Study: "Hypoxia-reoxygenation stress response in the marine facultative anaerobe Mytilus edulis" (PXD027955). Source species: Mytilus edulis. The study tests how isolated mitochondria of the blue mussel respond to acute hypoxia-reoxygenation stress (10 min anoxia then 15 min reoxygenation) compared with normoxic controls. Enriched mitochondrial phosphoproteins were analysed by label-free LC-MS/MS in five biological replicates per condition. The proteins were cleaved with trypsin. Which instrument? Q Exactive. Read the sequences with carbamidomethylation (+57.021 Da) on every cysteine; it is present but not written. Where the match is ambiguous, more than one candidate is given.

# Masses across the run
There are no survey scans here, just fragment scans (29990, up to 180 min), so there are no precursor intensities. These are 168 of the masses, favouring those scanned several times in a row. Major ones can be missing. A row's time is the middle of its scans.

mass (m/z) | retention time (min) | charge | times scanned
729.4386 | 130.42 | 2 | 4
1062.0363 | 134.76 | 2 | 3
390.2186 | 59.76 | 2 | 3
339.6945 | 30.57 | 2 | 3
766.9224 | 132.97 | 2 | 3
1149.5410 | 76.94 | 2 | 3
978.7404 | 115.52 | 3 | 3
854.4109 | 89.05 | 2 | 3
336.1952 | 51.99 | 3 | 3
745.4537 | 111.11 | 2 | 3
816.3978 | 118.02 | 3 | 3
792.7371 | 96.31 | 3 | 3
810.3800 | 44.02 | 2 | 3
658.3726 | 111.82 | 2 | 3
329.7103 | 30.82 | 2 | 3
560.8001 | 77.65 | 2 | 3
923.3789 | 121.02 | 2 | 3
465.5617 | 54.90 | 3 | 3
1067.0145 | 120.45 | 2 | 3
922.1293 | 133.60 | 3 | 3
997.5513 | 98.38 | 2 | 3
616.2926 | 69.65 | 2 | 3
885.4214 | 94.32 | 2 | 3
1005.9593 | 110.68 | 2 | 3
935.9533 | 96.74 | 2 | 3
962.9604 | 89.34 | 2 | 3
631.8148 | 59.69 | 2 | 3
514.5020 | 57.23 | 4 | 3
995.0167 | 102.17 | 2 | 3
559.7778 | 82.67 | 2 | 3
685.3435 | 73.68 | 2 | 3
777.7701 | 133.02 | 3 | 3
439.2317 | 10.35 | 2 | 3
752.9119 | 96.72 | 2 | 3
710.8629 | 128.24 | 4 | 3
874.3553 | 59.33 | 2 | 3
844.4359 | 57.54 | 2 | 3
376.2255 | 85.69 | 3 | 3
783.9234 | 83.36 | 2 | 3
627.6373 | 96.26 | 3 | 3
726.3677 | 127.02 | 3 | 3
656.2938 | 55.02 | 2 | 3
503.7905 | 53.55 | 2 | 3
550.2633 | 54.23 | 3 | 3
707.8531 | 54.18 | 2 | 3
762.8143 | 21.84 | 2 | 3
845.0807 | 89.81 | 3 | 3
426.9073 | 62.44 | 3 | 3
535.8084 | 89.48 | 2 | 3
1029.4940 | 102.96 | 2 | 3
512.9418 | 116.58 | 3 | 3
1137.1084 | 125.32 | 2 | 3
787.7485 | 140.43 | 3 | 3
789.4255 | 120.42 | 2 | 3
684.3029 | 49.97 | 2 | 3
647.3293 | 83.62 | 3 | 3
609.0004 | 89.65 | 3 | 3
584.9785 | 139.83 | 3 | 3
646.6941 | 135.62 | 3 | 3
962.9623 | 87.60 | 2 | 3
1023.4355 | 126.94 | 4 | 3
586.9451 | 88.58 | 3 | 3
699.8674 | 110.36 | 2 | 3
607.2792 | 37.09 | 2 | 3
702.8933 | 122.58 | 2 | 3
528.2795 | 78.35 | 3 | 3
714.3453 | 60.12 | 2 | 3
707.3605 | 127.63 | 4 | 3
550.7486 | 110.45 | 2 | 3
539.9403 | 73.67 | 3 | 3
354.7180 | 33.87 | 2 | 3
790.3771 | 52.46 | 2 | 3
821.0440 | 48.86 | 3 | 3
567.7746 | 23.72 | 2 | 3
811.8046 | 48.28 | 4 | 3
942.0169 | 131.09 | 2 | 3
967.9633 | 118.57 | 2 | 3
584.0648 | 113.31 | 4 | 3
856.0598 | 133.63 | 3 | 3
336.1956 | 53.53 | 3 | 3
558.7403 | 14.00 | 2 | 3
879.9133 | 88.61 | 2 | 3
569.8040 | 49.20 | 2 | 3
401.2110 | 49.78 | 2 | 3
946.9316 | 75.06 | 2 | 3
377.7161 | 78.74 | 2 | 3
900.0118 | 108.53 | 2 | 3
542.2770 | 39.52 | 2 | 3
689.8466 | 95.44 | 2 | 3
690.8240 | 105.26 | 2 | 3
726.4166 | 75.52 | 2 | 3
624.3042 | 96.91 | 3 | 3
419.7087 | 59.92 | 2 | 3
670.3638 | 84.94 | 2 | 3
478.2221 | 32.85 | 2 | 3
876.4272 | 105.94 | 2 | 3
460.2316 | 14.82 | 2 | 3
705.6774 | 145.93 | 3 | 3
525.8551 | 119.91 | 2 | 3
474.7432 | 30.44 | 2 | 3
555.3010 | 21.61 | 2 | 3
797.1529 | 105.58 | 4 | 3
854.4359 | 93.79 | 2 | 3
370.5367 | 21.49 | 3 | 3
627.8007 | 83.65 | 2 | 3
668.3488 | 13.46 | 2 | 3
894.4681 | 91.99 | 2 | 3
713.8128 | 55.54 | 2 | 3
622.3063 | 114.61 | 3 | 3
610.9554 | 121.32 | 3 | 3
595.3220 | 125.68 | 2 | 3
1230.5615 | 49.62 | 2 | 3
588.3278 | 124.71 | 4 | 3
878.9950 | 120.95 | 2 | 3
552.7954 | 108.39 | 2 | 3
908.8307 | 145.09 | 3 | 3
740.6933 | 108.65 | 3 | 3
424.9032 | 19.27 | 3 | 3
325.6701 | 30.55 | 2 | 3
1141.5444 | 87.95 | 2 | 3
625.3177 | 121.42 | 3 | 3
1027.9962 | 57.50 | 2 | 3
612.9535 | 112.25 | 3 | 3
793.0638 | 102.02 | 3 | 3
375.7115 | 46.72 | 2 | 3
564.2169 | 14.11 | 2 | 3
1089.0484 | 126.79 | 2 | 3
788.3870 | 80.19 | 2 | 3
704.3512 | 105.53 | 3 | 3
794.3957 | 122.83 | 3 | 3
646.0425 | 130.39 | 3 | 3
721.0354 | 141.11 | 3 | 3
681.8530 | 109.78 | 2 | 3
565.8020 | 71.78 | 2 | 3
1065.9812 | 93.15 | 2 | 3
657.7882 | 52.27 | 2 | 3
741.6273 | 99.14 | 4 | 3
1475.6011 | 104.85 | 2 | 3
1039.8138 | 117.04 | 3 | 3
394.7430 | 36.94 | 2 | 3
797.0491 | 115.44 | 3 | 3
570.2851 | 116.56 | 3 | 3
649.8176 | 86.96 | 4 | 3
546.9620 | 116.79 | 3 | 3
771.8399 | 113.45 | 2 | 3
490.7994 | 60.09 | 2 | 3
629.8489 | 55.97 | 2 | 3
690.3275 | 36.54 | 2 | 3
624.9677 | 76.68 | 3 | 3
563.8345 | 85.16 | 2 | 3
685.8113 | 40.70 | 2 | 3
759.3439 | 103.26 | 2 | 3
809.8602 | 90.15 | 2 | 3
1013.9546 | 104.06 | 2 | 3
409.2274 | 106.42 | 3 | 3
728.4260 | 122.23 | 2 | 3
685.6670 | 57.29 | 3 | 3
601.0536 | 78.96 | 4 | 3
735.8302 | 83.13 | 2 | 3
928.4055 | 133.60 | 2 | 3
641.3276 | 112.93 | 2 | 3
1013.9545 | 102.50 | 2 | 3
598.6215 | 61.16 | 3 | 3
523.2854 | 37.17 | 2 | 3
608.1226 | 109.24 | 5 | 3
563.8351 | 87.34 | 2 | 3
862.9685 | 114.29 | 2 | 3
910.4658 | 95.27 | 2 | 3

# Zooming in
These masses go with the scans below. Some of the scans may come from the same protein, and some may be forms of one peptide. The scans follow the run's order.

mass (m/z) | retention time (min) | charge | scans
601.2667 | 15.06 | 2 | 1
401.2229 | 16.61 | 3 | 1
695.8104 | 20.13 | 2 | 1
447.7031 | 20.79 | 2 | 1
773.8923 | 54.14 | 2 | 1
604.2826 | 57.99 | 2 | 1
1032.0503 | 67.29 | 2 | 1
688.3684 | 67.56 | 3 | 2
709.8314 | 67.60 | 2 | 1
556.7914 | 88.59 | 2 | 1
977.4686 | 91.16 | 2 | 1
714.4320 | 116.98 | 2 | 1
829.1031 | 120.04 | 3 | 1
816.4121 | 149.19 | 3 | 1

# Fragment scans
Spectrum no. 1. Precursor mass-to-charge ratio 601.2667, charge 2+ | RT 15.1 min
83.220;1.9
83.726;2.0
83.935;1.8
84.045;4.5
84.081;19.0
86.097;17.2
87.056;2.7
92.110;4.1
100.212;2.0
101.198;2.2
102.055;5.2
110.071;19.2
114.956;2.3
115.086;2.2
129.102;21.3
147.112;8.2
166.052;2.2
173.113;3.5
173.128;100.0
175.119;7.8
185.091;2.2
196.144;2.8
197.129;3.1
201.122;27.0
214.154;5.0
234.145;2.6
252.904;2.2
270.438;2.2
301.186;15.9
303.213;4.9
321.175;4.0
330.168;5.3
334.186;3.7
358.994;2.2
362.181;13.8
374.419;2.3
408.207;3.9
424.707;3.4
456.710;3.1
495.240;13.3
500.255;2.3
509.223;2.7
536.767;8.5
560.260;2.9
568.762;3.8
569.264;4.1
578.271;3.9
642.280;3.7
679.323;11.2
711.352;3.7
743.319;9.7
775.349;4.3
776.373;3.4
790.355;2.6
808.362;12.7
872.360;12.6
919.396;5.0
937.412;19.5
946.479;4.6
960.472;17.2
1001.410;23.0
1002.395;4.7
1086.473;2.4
ID: SLEETM[Oxidation]SSSSK
Posterior probability: 99%
From: ADAMTS13 (MEDL_63004, A0A8S3V114)
Peak labels: 147.112 is y1 +K; 234.145 is y2 +S; 321.175 is y3 +S; 408.207 is y4 +S; 495.240 is y5 +S; 642.280 is y6 +M[Oxidation]; 743.319 is y7 +T; 872.360 is y8 +E; 1001.410 is y9 +E; 201.122 is b2 +SL; 330.168 is b3 +E; 560.260 is b5 +ET; 129.102 is y1-18; 679.323 is y7-64; 808.362 is y8-64; 937.412 is y9-64; 173.128 is a2; 569.264 is precursor-64(2+); 84.045 is imm. E-18; 84.081 is imm. K-17; 86.097 is imm. L/I; 102.055 is imm. E

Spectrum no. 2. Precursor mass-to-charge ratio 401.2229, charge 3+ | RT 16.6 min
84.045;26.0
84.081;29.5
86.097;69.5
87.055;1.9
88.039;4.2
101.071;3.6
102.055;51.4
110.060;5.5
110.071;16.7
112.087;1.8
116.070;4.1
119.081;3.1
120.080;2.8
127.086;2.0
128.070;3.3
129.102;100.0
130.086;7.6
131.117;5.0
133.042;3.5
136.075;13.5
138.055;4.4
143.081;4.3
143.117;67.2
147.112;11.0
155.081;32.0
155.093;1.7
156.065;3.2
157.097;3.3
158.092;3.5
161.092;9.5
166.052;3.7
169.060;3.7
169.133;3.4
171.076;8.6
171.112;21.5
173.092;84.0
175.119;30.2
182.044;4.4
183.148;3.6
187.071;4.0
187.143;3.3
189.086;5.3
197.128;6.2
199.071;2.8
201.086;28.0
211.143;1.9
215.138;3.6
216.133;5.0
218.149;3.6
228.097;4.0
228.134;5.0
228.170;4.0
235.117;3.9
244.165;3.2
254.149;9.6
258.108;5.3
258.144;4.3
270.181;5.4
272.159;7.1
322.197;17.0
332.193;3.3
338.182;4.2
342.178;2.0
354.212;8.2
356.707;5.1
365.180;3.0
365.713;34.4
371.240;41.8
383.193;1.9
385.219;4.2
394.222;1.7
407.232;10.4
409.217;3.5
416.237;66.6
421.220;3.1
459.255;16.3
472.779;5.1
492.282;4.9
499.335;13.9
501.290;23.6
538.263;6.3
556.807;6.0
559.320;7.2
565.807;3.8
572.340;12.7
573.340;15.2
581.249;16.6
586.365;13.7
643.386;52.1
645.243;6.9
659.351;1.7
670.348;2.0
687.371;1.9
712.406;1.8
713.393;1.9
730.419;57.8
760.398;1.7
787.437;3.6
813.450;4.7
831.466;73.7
ID: AEGITSGSKPVR
Posterior probability: 99%
From: Integrin alpha-2 domain-containing protein (MEDL_40391, A0A8S3T9D7)
Peak labels: 175.119 is y1 +R; 371.240 is y3 +PV; 499.335 is y4 +K; 586.365 is y5 +S; 643.386 is y6 +G; 322.197 is y6(2+); 730.419 is y7 +S; 365.713 is y7(2+); 831.466 is y8 +T; 416.237 is y8(2+); 472.779 is y9(2+) +I; 501.290 is y10(2+) +G; 565.807 is y11(2+) +E; 201.086 is b2 +AE; 258.108 is b3 +G; 158.092 is y1-17; 354.212 is y3-17; 712.406 is y7-18; 713.393 is y7-17; 356.707 is y7-18(2+); 813.450 is y8-18; 407.232 is y8-18(2+); 492.282 is y10-18(2+); 556.807 is y11-18(2+); 173.092 is a2; 143.117 is internal GI-28; 161.092 is internal TS-28; 169.060 is internal EG-18; 169.133 is internal PV-28; 171.076 is internal TS-18; 171.112 is internal GI; 187.071 is internal EG; 187.143 is internal IT-28; 189.086 is internal TS; 197.128 is internal PV; 215.138 is internal IT; 216.133 is internal SK; 254.149 is internal GIT-18; 272.159 is internal GIT; 84.045 is imm. E-18; 84.081 is imm. K-17; 86.097 is imm. L/I; 102.055 is imm. E; 112.087 is imm. R-17

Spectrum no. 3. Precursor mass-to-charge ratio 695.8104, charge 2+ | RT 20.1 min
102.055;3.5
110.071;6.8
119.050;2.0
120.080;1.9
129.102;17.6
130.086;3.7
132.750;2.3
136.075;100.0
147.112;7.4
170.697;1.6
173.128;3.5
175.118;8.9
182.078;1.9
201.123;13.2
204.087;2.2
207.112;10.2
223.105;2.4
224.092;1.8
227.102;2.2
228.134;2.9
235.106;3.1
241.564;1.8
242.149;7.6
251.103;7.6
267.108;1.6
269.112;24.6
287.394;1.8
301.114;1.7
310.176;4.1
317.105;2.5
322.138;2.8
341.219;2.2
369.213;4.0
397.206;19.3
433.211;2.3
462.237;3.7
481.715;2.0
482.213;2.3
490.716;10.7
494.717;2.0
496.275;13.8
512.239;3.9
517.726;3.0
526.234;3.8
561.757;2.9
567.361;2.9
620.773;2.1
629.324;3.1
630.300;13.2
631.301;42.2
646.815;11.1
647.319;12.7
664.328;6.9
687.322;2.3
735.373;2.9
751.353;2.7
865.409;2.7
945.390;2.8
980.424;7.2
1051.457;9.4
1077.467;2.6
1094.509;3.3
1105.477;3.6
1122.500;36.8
ID: KKDYESNDAAYS
Posterior probability: 99%
From: Integrin alpha-2 domain-containing protein (MEDL_40391, A0A8S3T9D7)
Peak labels: 269.112 is y2 +YS; 664.328 is b5; 751.353 is b6 +S; 865.409 is b7 +N; 433.211 is b7(2+); 980.424 is b8 +D; 490.716 is b8(2+); 1051.457 is b9 +A; 526.234 is b9(2+); 1122.500 is b10 +A; 561.757 is b10(2+); 251.103 is y2-18; 322.138 is y3-18; 481.715 is b8-18(2+); 482.213 is b8-17(2+); 517.726 is b9-17(2+); 1105.477 is b10-17; 1094.509 is a10; 207.112 is internal AY-28; 235.106 is internal AY; 301.114 is internal NDA; 317.105 is internal SND; 102.055 is imm. E; 136.075 is imm. Y

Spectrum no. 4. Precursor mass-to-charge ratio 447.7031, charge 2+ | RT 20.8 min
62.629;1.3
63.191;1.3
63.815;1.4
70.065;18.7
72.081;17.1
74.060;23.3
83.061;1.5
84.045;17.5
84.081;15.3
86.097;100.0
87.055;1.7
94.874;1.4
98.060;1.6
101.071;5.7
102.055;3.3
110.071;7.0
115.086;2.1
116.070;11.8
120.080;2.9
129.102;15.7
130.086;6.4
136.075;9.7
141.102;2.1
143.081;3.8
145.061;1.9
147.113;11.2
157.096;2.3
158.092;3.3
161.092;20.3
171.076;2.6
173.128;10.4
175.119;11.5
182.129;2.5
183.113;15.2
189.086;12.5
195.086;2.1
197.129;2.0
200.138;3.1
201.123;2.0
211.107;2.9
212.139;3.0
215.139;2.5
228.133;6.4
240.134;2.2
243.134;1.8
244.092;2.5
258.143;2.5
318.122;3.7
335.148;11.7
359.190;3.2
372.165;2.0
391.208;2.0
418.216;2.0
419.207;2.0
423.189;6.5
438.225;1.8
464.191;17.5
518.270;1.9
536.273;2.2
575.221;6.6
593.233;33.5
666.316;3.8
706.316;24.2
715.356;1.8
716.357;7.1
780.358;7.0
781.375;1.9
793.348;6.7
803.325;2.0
ID: TSLEECR
Posterior probability: 99%
From: Tumor necrosis factor alpha-induced protein 8-like protein (MEDL_10306, A0A8S3QJA0)
Peak labels: 175.119 is y1 +R; 335.148 is y2 +C; 464.191 is y3 +E; 593.233 is y4 +E; 706.316 is y5 +L; 793.348 is y6 +S; 189.086 is b2 +TS; 158.092 is y1-17; 318.122 is y2-17; 575.221 is y4-18; 171.076 is b2-18; 74.060 is a1; 161.092 is a2; 173.128 is internal SL-28; 183.113 is internal SL-18; 201.123 is internal SL; 215.139 is internal LE-28; 243.134 is internal LE; 84.045 is imm. E-18; 86.097 is imm. L/I; 102.055 is imm. E

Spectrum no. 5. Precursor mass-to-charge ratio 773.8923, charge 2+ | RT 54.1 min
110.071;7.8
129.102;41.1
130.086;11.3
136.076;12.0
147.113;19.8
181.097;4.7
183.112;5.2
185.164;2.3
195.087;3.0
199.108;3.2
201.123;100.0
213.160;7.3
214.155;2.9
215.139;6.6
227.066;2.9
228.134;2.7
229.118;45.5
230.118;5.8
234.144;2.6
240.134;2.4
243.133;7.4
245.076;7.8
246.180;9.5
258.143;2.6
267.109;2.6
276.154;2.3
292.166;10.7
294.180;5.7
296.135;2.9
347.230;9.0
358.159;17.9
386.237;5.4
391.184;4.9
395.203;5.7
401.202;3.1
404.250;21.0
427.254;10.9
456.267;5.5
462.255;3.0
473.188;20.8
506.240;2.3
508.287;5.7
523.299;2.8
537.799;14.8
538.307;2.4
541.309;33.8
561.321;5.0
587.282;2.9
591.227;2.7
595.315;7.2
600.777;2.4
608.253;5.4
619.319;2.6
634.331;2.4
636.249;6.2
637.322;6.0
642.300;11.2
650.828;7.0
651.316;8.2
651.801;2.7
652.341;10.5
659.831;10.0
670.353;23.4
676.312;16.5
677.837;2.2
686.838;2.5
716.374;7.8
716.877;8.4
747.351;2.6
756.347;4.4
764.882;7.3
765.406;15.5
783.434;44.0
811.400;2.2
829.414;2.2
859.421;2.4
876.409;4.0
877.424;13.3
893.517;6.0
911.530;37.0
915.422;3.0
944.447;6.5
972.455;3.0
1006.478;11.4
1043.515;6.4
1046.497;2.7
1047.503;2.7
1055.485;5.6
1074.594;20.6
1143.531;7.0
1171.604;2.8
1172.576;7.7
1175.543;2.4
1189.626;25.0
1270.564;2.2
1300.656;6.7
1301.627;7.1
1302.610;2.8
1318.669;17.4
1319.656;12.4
ID: DLEDYKIEHGTVK
Posterior probability: 75%
Peak labels: 147.113 is y1 +K; 246.180 is y2 +V; 347.230 is y3 +T; 404.250 is y4 +G; 541.309 is y5 +H; 670.353 is y6 +E; 783.434 is y7 +I; 911.530 is y8 +K; 456.267 is y8(2+); 1074.594 is y9 +Y; 537.799 is y9(2+); 1189.626 is y10 +D; 595.315 is y10(2+); 1318.669 is y11 +E; 659.831 is y11(2+); 716.374 is y12(2+) +L; 229.118 is b2 +DL; 358.159 is b3 +E; 473.188 is b4 +D; 636.249 is b5 +Y; 877.424 is b7 +KI; 1006.478 is b8 +E; 1143.531 is b9 +H; 600.777 is b10(2+) +G; 129.102 is y1-18; 130.086 is y1-17; 386.237 is y4-18; 523.299 is y5-18; 652.341 is y6-18; 893.517 is y8-18; 1171.604 is y10-18; 1172.576 is y10-17; 1300.656 is y11-18; 1301.627 is y11-17; 650.828 is y11-18(2+); 859.421 is b7-18; 642.300 is b11-18(2+); 201.123 is a2; 608.253 is a5; 764.882 is precursor-18(2+); 195.087 is internal HG; 215.139 is internal LE-28; 227.066 is internal ED-18; 240.134 is internal GTV-18; 243.133 is internal LE; 245.076 is internal ED; 258.143 is internal GTV; 267.109 is internal EH; 292.166 is internal YK; 296.135 is internal HGT; 395.203 is internal HGTV; 508.287 is internal KIEH; 110.071 is imm. H; 136.076 is imm. Y; 716.877 is y12(2+) 13C

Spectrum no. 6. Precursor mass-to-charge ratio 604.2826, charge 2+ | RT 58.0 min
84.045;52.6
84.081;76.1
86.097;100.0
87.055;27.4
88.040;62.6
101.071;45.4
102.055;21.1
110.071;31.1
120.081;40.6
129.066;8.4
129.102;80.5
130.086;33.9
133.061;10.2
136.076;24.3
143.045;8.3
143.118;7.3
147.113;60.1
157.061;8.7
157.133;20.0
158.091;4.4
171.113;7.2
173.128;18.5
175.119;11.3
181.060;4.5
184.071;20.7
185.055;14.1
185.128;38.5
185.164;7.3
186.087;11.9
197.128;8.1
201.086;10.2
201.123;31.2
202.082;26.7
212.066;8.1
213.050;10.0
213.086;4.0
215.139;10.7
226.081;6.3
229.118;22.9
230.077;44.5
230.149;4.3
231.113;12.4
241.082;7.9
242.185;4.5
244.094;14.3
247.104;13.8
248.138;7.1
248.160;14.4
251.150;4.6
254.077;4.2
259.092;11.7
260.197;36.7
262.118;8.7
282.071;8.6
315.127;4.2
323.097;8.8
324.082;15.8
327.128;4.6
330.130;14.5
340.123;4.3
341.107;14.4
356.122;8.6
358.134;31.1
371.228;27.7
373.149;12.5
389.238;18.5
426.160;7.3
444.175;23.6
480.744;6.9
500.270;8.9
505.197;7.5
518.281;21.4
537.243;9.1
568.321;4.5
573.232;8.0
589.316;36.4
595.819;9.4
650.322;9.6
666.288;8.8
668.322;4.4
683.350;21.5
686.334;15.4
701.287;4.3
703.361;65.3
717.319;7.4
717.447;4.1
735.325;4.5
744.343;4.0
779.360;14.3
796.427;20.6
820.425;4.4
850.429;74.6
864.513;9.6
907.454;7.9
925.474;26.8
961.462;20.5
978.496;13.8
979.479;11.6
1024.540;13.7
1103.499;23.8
ID: NDQFNAEELK
Posterior probability: 99%
From: Tumor necrosis factor alpha-induced protein 8-like protein (MEDL_10306, A0A8S3QJA0)
Peak labels: 147.113 is y1 +K; 260.197 is y2 +L; 389.238 is y3 +E; 518.281 is y4 +E; 589.316 is y5 +A; 703.361 is y6 +N; 850.429 is y7 +F; 978.496 is y8 +Q; 230.077 is b2 +ND; 358.134 is b3 +Q; 129.102 is y1-18; 130.086 is y1-17; 242.185 is y2-18; 371.228 is y3-18; 500.270 is y4-18; 686.334 is y6-17; 961.462 is y8-17; 480.744 is y8-18(2+); 212.066 is b2-18; 213.050 is b2-17; 340.123 is b3-18; 341.107 is b3-17; 87.055 is a1; 202.082 is a2; 315.127 is internal NAE; 330.130 is internal AEE; 444.175 is internal NAEE; 84.045 is imm. E-18; 84.081 is imm. K-17; 86.097 is imm. L/I; 88.040 is imm. D; 101.071 is imm. Q; 102.055 is imm. E; 120.081 is imm. F

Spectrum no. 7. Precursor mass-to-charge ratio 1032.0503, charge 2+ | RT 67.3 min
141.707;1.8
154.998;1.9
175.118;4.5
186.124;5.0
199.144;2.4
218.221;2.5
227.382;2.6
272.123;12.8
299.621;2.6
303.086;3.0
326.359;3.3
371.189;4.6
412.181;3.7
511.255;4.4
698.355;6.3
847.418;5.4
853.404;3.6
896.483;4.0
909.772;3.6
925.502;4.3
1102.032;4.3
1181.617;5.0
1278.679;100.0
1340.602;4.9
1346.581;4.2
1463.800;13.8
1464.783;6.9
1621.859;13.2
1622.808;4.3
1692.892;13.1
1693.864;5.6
ID: GDVVASAGKPGEVVVHVASER
Posterior probability: 90%
From: UspA domain-containing protein (MEDL_8116, A0A8S3QCV8)
Peak labels: 175.118 is y1 +R; 698.355 is y6; 896.483 is y8 +VV; 1181.617 is y11 +GEV; 1278.679 is y12 +P; 1463.800 is y14 +GK; 1621.859 is y16 +SA; 1692.892 is y17 +A; 272.123 is b3 +GDV; 371.189 is b4 +V; 511.255 is b6-18; 186.124 is internal GK; 199.144 is internal VV

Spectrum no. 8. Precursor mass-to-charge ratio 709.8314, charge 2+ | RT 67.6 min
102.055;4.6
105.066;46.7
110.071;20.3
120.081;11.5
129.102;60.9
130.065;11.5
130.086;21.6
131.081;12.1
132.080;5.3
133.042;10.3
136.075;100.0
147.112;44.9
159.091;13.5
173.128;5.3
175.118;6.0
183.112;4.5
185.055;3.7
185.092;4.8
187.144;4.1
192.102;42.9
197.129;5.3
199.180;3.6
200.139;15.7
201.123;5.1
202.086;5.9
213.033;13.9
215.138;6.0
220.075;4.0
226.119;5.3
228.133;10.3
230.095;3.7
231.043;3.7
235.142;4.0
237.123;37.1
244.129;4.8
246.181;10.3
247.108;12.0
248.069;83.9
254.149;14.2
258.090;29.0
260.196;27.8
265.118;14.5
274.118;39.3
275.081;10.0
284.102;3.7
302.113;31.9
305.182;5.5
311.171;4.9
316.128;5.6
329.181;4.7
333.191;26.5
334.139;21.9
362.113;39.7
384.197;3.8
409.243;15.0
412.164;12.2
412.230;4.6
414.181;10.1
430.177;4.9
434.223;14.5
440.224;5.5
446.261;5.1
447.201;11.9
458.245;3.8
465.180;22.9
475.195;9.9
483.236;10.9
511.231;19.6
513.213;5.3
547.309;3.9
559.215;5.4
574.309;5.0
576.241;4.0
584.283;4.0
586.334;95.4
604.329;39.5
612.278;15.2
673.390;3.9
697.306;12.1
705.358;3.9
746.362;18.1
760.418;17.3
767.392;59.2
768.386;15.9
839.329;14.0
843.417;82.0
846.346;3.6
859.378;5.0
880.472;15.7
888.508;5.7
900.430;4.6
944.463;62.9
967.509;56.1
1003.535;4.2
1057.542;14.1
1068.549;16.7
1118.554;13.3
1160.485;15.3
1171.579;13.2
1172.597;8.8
ID: SCNITPCPGVWK
Posterior probability: 99%
From: ADAMTS13 (MEDL_63004, A0A8S3V114)
Peak labels: 147.112 is y1 +K; 333.191 is y2 +W; 586.334 is y5 +PGV; 746.362 is y6 +C; 843.417 is y7 +P; 944.463 is y8 +T; 1057.542 is y9 +I; 1171.579 is y10 +N; 248.069 is b2 +SC; 362.113 is b3 +N; 475.195 is b4 +I; 576.241 is b5 +T; 129.102 is y1-18; 130.086 is y1-17; 559.215 is b5-17; 220.075 is a2; 447.201 is a4; 254.149 is internal PGV; 311.171 is internal NIT-18; 329.181 is internal NIT; 412.164 is internal PCPG; 414.181 is internal CPGV; 440.224 is internal PGVW; 511.231 is internal PCPGV; 697.306 is internal PCPGVW; 133.042 is imm. C(cam); 159.091 is imm. W
Likely co-fragmented peptide: DWDDKSVQADIK/2 at m/z 710.35, with 260.196 is y2; 302.113 is b2; 446.261 is y4; 673.390 is y6; 760.418 is y7; 888.508 is y8; 1003.535 is y9; 1160.485 is b10

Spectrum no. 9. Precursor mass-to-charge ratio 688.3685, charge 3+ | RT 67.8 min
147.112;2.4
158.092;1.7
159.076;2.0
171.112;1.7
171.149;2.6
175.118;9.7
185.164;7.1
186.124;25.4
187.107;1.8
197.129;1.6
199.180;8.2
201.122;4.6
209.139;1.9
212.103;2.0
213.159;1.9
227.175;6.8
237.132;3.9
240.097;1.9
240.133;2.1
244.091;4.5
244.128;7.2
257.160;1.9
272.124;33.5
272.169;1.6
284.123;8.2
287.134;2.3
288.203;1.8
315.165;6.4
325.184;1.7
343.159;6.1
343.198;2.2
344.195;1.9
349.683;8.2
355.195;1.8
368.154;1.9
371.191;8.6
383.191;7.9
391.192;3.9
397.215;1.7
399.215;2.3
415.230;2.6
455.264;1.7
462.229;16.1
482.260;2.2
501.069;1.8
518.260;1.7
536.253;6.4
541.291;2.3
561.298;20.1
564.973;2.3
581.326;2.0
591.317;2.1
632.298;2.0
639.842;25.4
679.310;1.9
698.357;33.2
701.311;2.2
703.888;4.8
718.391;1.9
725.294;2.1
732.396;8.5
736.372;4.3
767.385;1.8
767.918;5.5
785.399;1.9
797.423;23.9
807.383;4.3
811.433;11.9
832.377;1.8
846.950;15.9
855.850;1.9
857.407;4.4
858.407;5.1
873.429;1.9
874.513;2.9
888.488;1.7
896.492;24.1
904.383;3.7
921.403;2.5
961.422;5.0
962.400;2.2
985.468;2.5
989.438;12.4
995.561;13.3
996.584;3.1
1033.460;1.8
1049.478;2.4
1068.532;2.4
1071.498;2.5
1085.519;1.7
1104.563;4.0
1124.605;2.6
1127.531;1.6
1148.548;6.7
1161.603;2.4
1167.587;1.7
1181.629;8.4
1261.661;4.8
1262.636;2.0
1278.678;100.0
The same neutral mass as scan 7, in a different charge state. The peaks in common include that scan's b3, b4, y1, y6, y8, y11 and y12.
ID: GDVVASAGKPGEVVVHVASER
Posterior probability: 99%
From: UspA domain-containing protein (MEDL_8116, A0A8S3QCV8)
Peak labels: 175.118 is y1 +R; 391.192 is y3 +SE; 462.229 is y4 +A; 561.298 is y5 +V; 698.357 is y6 +H; 349.683 is y6(2+); 797.423 is y7 +V; 399.215 is y7(2+); 896.492 is y8 +V; 995.561 is y9 +V; 1124.605 is y10 +E; 1181.629 is y11 +G; 591.317 is y11(2+); 1278.678 is y12 +P; 639.842 is y12(2+); 703.888 is y13(2+) +K; 732.396 is y14(2+) +G; 767.918 is y15(2+) +A; 811.433 is y16(2+) +S; 846.950 is y17(2+) +A; 272.124 is b3 +GDV; 371.191 is b4 +V; 1068.532 is b12; 1167.587 is b13 +V; 158.092 is y1-17; 287.134 is y2-17; 1261.661 is y12-17; 244.128 is a3; 343.198 is a4; 159.076 is internal AS; 171.112 is internal VA; 186.124 is internal GK; 209.139 is internal VH-28; 237.132 is internal VH; 257.160 is internal AGK; 284.123 is internal PGE; 383.191 is internal PGEV; 482.260 is internal PGEVV; 581.326 is internal PGEVVV

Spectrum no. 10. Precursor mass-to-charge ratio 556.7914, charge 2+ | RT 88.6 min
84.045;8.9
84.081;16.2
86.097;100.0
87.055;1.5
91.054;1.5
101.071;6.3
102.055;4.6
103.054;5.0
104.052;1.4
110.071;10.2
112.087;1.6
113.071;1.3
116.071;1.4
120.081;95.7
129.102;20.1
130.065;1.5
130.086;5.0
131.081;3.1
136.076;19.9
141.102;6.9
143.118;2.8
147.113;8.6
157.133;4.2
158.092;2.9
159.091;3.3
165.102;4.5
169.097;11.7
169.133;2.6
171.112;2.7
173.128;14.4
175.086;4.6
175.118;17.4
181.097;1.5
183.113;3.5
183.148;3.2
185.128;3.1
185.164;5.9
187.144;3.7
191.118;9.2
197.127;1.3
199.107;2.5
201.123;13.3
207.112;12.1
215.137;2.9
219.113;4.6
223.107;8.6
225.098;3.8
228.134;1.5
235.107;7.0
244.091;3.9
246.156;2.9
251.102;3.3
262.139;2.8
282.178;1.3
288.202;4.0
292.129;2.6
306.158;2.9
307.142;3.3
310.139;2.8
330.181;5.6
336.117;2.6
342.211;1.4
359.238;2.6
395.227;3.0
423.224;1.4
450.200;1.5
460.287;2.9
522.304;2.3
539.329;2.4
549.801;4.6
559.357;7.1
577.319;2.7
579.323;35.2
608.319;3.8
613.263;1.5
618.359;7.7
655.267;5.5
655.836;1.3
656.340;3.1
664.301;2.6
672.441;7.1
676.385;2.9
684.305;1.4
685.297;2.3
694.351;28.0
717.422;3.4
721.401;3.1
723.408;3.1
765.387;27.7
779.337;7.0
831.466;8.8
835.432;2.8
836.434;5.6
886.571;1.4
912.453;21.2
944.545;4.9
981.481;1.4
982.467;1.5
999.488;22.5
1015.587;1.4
ID: ISFADGYLAR
Posterior probability: 99%
From: YME1 (MEDL_1413, A0A8S3PPS5)
Peak labels: 175.118 is y1 +R; 246.156 is y2 +A; 359.238 is y3 +L; 522.304 is y4 +Y; 579.323 is y5 +G; 694.351 is y6 +D; 765.387 is y7 +A; 912.453 is y8 +F; 999.488 is y9 +S; 201.123 is b2 +IS; 158.092 is y1-17; 342.211 is y3-17; 981.481 is y9-18; 982.467 is y9-17; 183.113 is b2-18; 330.181 is b3-18; 173.128 is a2; 157.133 is internal LA-28; 185.128 is internal LA; 191.118 is internal FA-28; 207.112 is internal SF-28; 219.113 is internal FA; 235.107 is internal SF; 244.091 is internal ADG; 336.117 is internal DGY; 86.097 is imm. L/I; 112.087 is imm. R-17; 120.081 is imm. F; 136.076 is imm. Y

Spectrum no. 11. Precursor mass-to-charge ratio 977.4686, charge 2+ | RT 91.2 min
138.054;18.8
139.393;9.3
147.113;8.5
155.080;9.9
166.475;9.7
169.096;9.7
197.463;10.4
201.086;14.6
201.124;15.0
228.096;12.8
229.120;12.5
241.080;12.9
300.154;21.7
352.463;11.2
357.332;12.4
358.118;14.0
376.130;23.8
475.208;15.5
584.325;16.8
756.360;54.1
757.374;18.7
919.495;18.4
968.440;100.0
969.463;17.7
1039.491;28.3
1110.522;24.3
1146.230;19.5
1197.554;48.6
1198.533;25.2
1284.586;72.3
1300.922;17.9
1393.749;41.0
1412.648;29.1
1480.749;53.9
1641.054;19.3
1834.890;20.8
ID: none found

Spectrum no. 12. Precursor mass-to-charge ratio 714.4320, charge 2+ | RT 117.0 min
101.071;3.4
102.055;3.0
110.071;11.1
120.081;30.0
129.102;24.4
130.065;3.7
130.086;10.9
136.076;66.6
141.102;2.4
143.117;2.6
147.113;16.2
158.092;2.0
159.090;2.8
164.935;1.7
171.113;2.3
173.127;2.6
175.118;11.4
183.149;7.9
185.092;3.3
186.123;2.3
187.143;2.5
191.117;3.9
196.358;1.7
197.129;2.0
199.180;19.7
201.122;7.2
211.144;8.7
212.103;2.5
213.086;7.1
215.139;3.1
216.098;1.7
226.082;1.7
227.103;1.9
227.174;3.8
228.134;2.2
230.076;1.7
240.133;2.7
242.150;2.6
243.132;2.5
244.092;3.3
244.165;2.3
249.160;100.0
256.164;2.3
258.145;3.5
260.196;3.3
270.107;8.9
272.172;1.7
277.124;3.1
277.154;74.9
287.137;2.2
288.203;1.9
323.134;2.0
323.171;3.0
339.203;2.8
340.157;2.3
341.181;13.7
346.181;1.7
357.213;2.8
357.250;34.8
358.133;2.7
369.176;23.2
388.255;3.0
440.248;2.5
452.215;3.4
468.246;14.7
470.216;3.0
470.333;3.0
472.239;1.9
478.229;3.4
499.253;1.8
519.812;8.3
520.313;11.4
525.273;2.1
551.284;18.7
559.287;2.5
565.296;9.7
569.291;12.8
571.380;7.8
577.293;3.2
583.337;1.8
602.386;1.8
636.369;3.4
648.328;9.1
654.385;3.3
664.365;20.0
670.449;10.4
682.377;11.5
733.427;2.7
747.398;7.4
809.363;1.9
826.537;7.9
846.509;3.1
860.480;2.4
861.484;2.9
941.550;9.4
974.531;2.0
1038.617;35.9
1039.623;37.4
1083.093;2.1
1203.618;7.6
ID: YLIPDGVVTIPIK
Posterior probability: 99%
From: MACPF domain-containing protein (MEDL_24125, A0A8S3RP37)
Peak labels: 147.113 is y1 +K; 260.196 is y2 +I; 357.250 is y3 +P; 470.333 is y4 +I; 571.380 is y5 +T; 670.449 is y6 +V; 826.537 is y8 +GV; 1038.617 is y10 +PD; 519.812 is y10(2+); 277.154 is b2 +YL; 129.102 is y1-18; 130.086 is y1-17; 249.160 is a2; 173.127 is internal VT-28; 183.149 is internal IP-28; 185.092 is internal PD-28; 187.143 is internal TI-28; 197.129 is internal TI-18; 199.180 is internal LI-28; 201.122 is internal VT; 211.144 is internal IP; 213.086 is internal PD; 215.139 is internal TI; 227.174 is internal LI; 256.164 is internal GVV; 270.107 is internal PDG; 357.213 is internal GVVT; 369.176 is internal PDGV; 468.246 is internal PDGVV; 569.291 is internal PDGVVT; 136.076 is imm. Y; 1039.623 is y10 13C

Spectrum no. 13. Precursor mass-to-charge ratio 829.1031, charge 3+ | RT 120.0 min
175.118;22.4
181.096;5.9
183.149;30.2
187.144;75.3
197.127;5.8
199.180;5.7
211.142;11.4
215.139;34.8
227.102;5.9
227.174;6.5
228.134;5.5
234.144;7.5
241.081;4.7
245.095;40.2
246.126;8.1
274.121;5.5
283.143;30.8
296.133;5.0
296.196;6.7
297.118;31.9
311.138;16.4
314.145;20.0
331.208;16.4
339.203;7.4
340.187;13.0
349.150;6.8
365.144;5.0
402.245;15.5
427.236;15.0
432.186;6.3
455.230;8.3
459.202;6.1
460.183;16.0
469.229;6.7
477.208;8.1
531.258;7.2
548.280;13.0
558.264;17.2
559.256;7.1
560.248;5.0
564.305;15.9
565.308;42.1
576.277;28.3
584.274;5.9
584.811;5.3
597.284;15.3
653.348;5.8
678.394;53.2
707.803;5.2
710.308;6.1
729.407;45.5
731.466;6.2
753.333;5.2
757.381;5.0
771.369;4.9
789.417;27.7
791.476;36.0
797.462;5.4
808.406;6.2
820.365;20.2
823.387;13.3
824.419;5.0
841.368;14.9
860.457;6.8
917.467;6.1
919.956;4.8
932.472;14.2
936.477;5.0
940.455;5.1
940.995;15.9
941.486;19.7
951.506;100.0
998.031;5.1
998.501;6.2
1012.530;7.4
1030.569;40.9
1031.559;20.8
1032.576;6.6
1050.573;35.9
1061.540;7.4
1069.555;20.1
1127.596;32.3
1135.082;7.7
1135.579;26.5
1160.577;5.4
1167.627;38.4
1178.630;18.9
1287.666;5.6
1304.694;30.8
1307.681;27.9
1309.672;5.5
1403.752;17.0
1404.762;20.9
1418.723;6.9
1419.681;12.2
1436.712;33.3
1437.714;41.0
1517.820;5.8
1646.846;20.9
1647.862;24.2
ID: TLMGSISNYIVHHSTIPVVVCR isolated at M+2
Posterior probability: 80%
Other candidates: TLMGSISN[Deamidated]YIVHHSTIPVVVCR isolated at M+1, probability 5%
From: UspA domain-containing protein (MEDL_8116, A0A8S3QCV8)
Peak labels under the best match: 175.118 is y1 +R; 729.407 is y6; 1030.569 is y9 +STI; 1167.627 is y10 +H; 1304.694 is y11 +H; 1403.752 is y12 +V; 940.995 is y16(2+); 1069.555 is y19(2+) +GSI; 1135.082 is y20(2+) +M; 215.139 is b2 +TL; 1287.666 is y11-17; 932.472 is y16-17(2+); 197.127 is b2-18; 1436.712 is b13-17; 917.467 is b17-18(2+); 187.144 is a2; 296.196 is internal PVV; 365.144 is internal SNY; 1135.579 is y20(2+) 13C; 1404.762 is y12 13C; 1437.714 is b13-17 13C

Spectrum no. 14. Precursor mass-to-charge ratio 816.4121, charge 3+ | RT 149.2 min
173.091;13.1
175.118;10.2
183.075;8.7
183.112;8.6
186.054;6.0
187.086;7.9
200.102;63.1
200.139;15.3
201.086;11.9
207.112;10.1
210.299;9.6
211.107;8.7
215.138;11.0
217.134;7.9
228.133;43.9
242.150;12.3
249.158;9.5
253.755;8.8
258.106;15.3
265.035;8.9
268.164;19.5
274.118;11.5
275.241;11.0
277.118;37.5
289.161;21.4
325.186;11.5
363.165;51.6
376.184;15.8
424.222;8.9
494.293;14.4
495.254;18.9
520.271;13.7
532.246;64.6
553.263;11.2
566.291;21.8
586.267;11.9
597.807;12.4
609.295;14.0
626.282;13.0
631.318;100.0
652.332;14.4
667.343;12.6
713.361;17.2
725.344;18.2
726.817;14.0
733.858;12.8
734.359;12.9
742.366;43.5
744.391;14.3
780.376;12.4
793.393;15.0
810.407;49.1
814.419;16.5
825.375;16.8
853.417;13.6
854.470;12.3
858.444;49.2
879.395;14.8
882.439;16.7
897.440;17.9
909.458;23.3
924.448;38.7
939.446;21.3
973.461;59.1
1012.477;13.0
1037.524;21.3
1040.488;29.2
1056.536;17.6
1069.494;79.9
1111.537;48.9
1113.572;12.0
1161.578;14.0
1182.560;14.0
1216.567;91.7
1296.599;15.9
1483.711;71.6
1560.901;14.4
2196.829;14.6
ID: AQYIFEVLPGLGWDNLVNENR
Posterior probability: 90%
From: a variant or close relative of MACPF domain-containing protein (MEDL_24125, A0A8S3RP37)
Peak labels: 175.118 is y1 +R; 289.161 is y2 +N; 532.246 is y4 +NE; 631.318 is y5 +V; 744.391 is y6 +L; 858.444 is y7 +N; 973.461 is y8 +D; 1216.567 is y10 +GW; 1483.711 is y13 +PGL; 742.366 is y13(2+); 200.102 is b2 +AQ; 363.165 is b3 +Y; 733.858 is y13-17(2+); 183.075 is b2-17; 810.407 is precursor-18(3+); 200.139 is internal NL-28; 228.133 is internal NL; 268.164 is internal LPG; 277.118 is internal FE; 325.186 is internal PGLG; 376.184 is internal FEV; 424.222 is internal YIF; 553.263 is internal YIFE; 734.359 is y13-17(2+) 13C

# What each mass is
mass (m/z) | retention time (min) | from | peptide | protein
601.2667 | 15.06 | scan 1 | SLEETM[Oxidation]SSSSK | ADAMTS13 (A0A8S3V114)
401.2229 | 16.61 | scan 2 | AEGITSGSKPVR | Integrin alpha-2 domain-containing protein (A0A8S3T9D7)
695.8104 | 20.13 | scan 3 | KKDYESNDAAYS | Integrin alpha-2 domain-containing protein (A0A8S3T9D7)
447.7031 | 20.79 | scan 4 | TSLEECR | Tumor necrosis factor alpha-induced protein 8-like protein (A0A8S3QJA0)
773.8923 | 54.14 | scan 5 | DLEDYKIEHGTVK (uncertain) | -
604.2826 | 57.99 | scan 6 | NDQFNAEELK | Tumor necrosis factor alpha-induced protein 8-like protein (A0A8S3QJA0)
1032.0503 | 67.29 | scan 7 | GDVVASAGKPGEVVVHVASER | UspA domain-containing protein (A0A8S3QCV8)
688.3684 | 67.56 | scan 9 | GDVVASAGKPGEVVVHVASER | UspA domain-containing protein (A0A8S3QCV8)
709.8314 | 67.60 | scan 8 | SCNITPCPGVWK | ADAMTS13 (A0A8S3V114)
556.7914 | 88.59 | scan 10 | ISFADGYLAR | YME1 (A0A8S3PPS5)
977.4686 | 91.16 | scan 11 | unknown | -
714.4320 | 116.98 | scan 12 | YLIPDGVVTIPIK | MACPF domain-containing protein (A0A8S3RP37)
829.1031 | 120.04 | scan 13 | TLMGSISNYIVHHSTIPVVVCR isolated at M+2 (uncertain) | UspA domain-containing protein (A0A8S3QCV8)
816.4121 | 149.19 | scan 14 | AQYIFEVLPGLGWDNLVNENR | a variant or close relative of MACPF domain-containing protein (A0A8S3RP37)

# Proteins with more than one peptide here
- Scans 1 and 8: 2 peptides of ADAMTS13 (MEDL_63004, A0A8S3V114). These scans cover residues 398-408 and 901-912 of its 1588 residues.
- Scans 2 and 3: 2 peptides of Integrin alpha-2 domain-containing protein (MEDL_40391, A0A8S3T9D7). These scans cover residues 343-354 and 1093-1104 of its 1104 residues.
- Scans 4 and 6: 2 peptides of Tumor necrosis factor alpha-induced protein 8-like protein (MEDL_10306, A0A8S3QJA0). These scans cover residues 140-149 and 182-188 of its 250 residues.
- Scans 7, 9 and 13: 2 peptides of UspA domain-containing protein (MEDL_8116, A0A8S3QCV8). These scans cover residues 87-107 and 125-146 of its 162 residues.
- Scans 12 and 14: 2 peptides of MACPF domain-containing protein (MEDL_24125, A0A8S3RP37) or of its close relatives.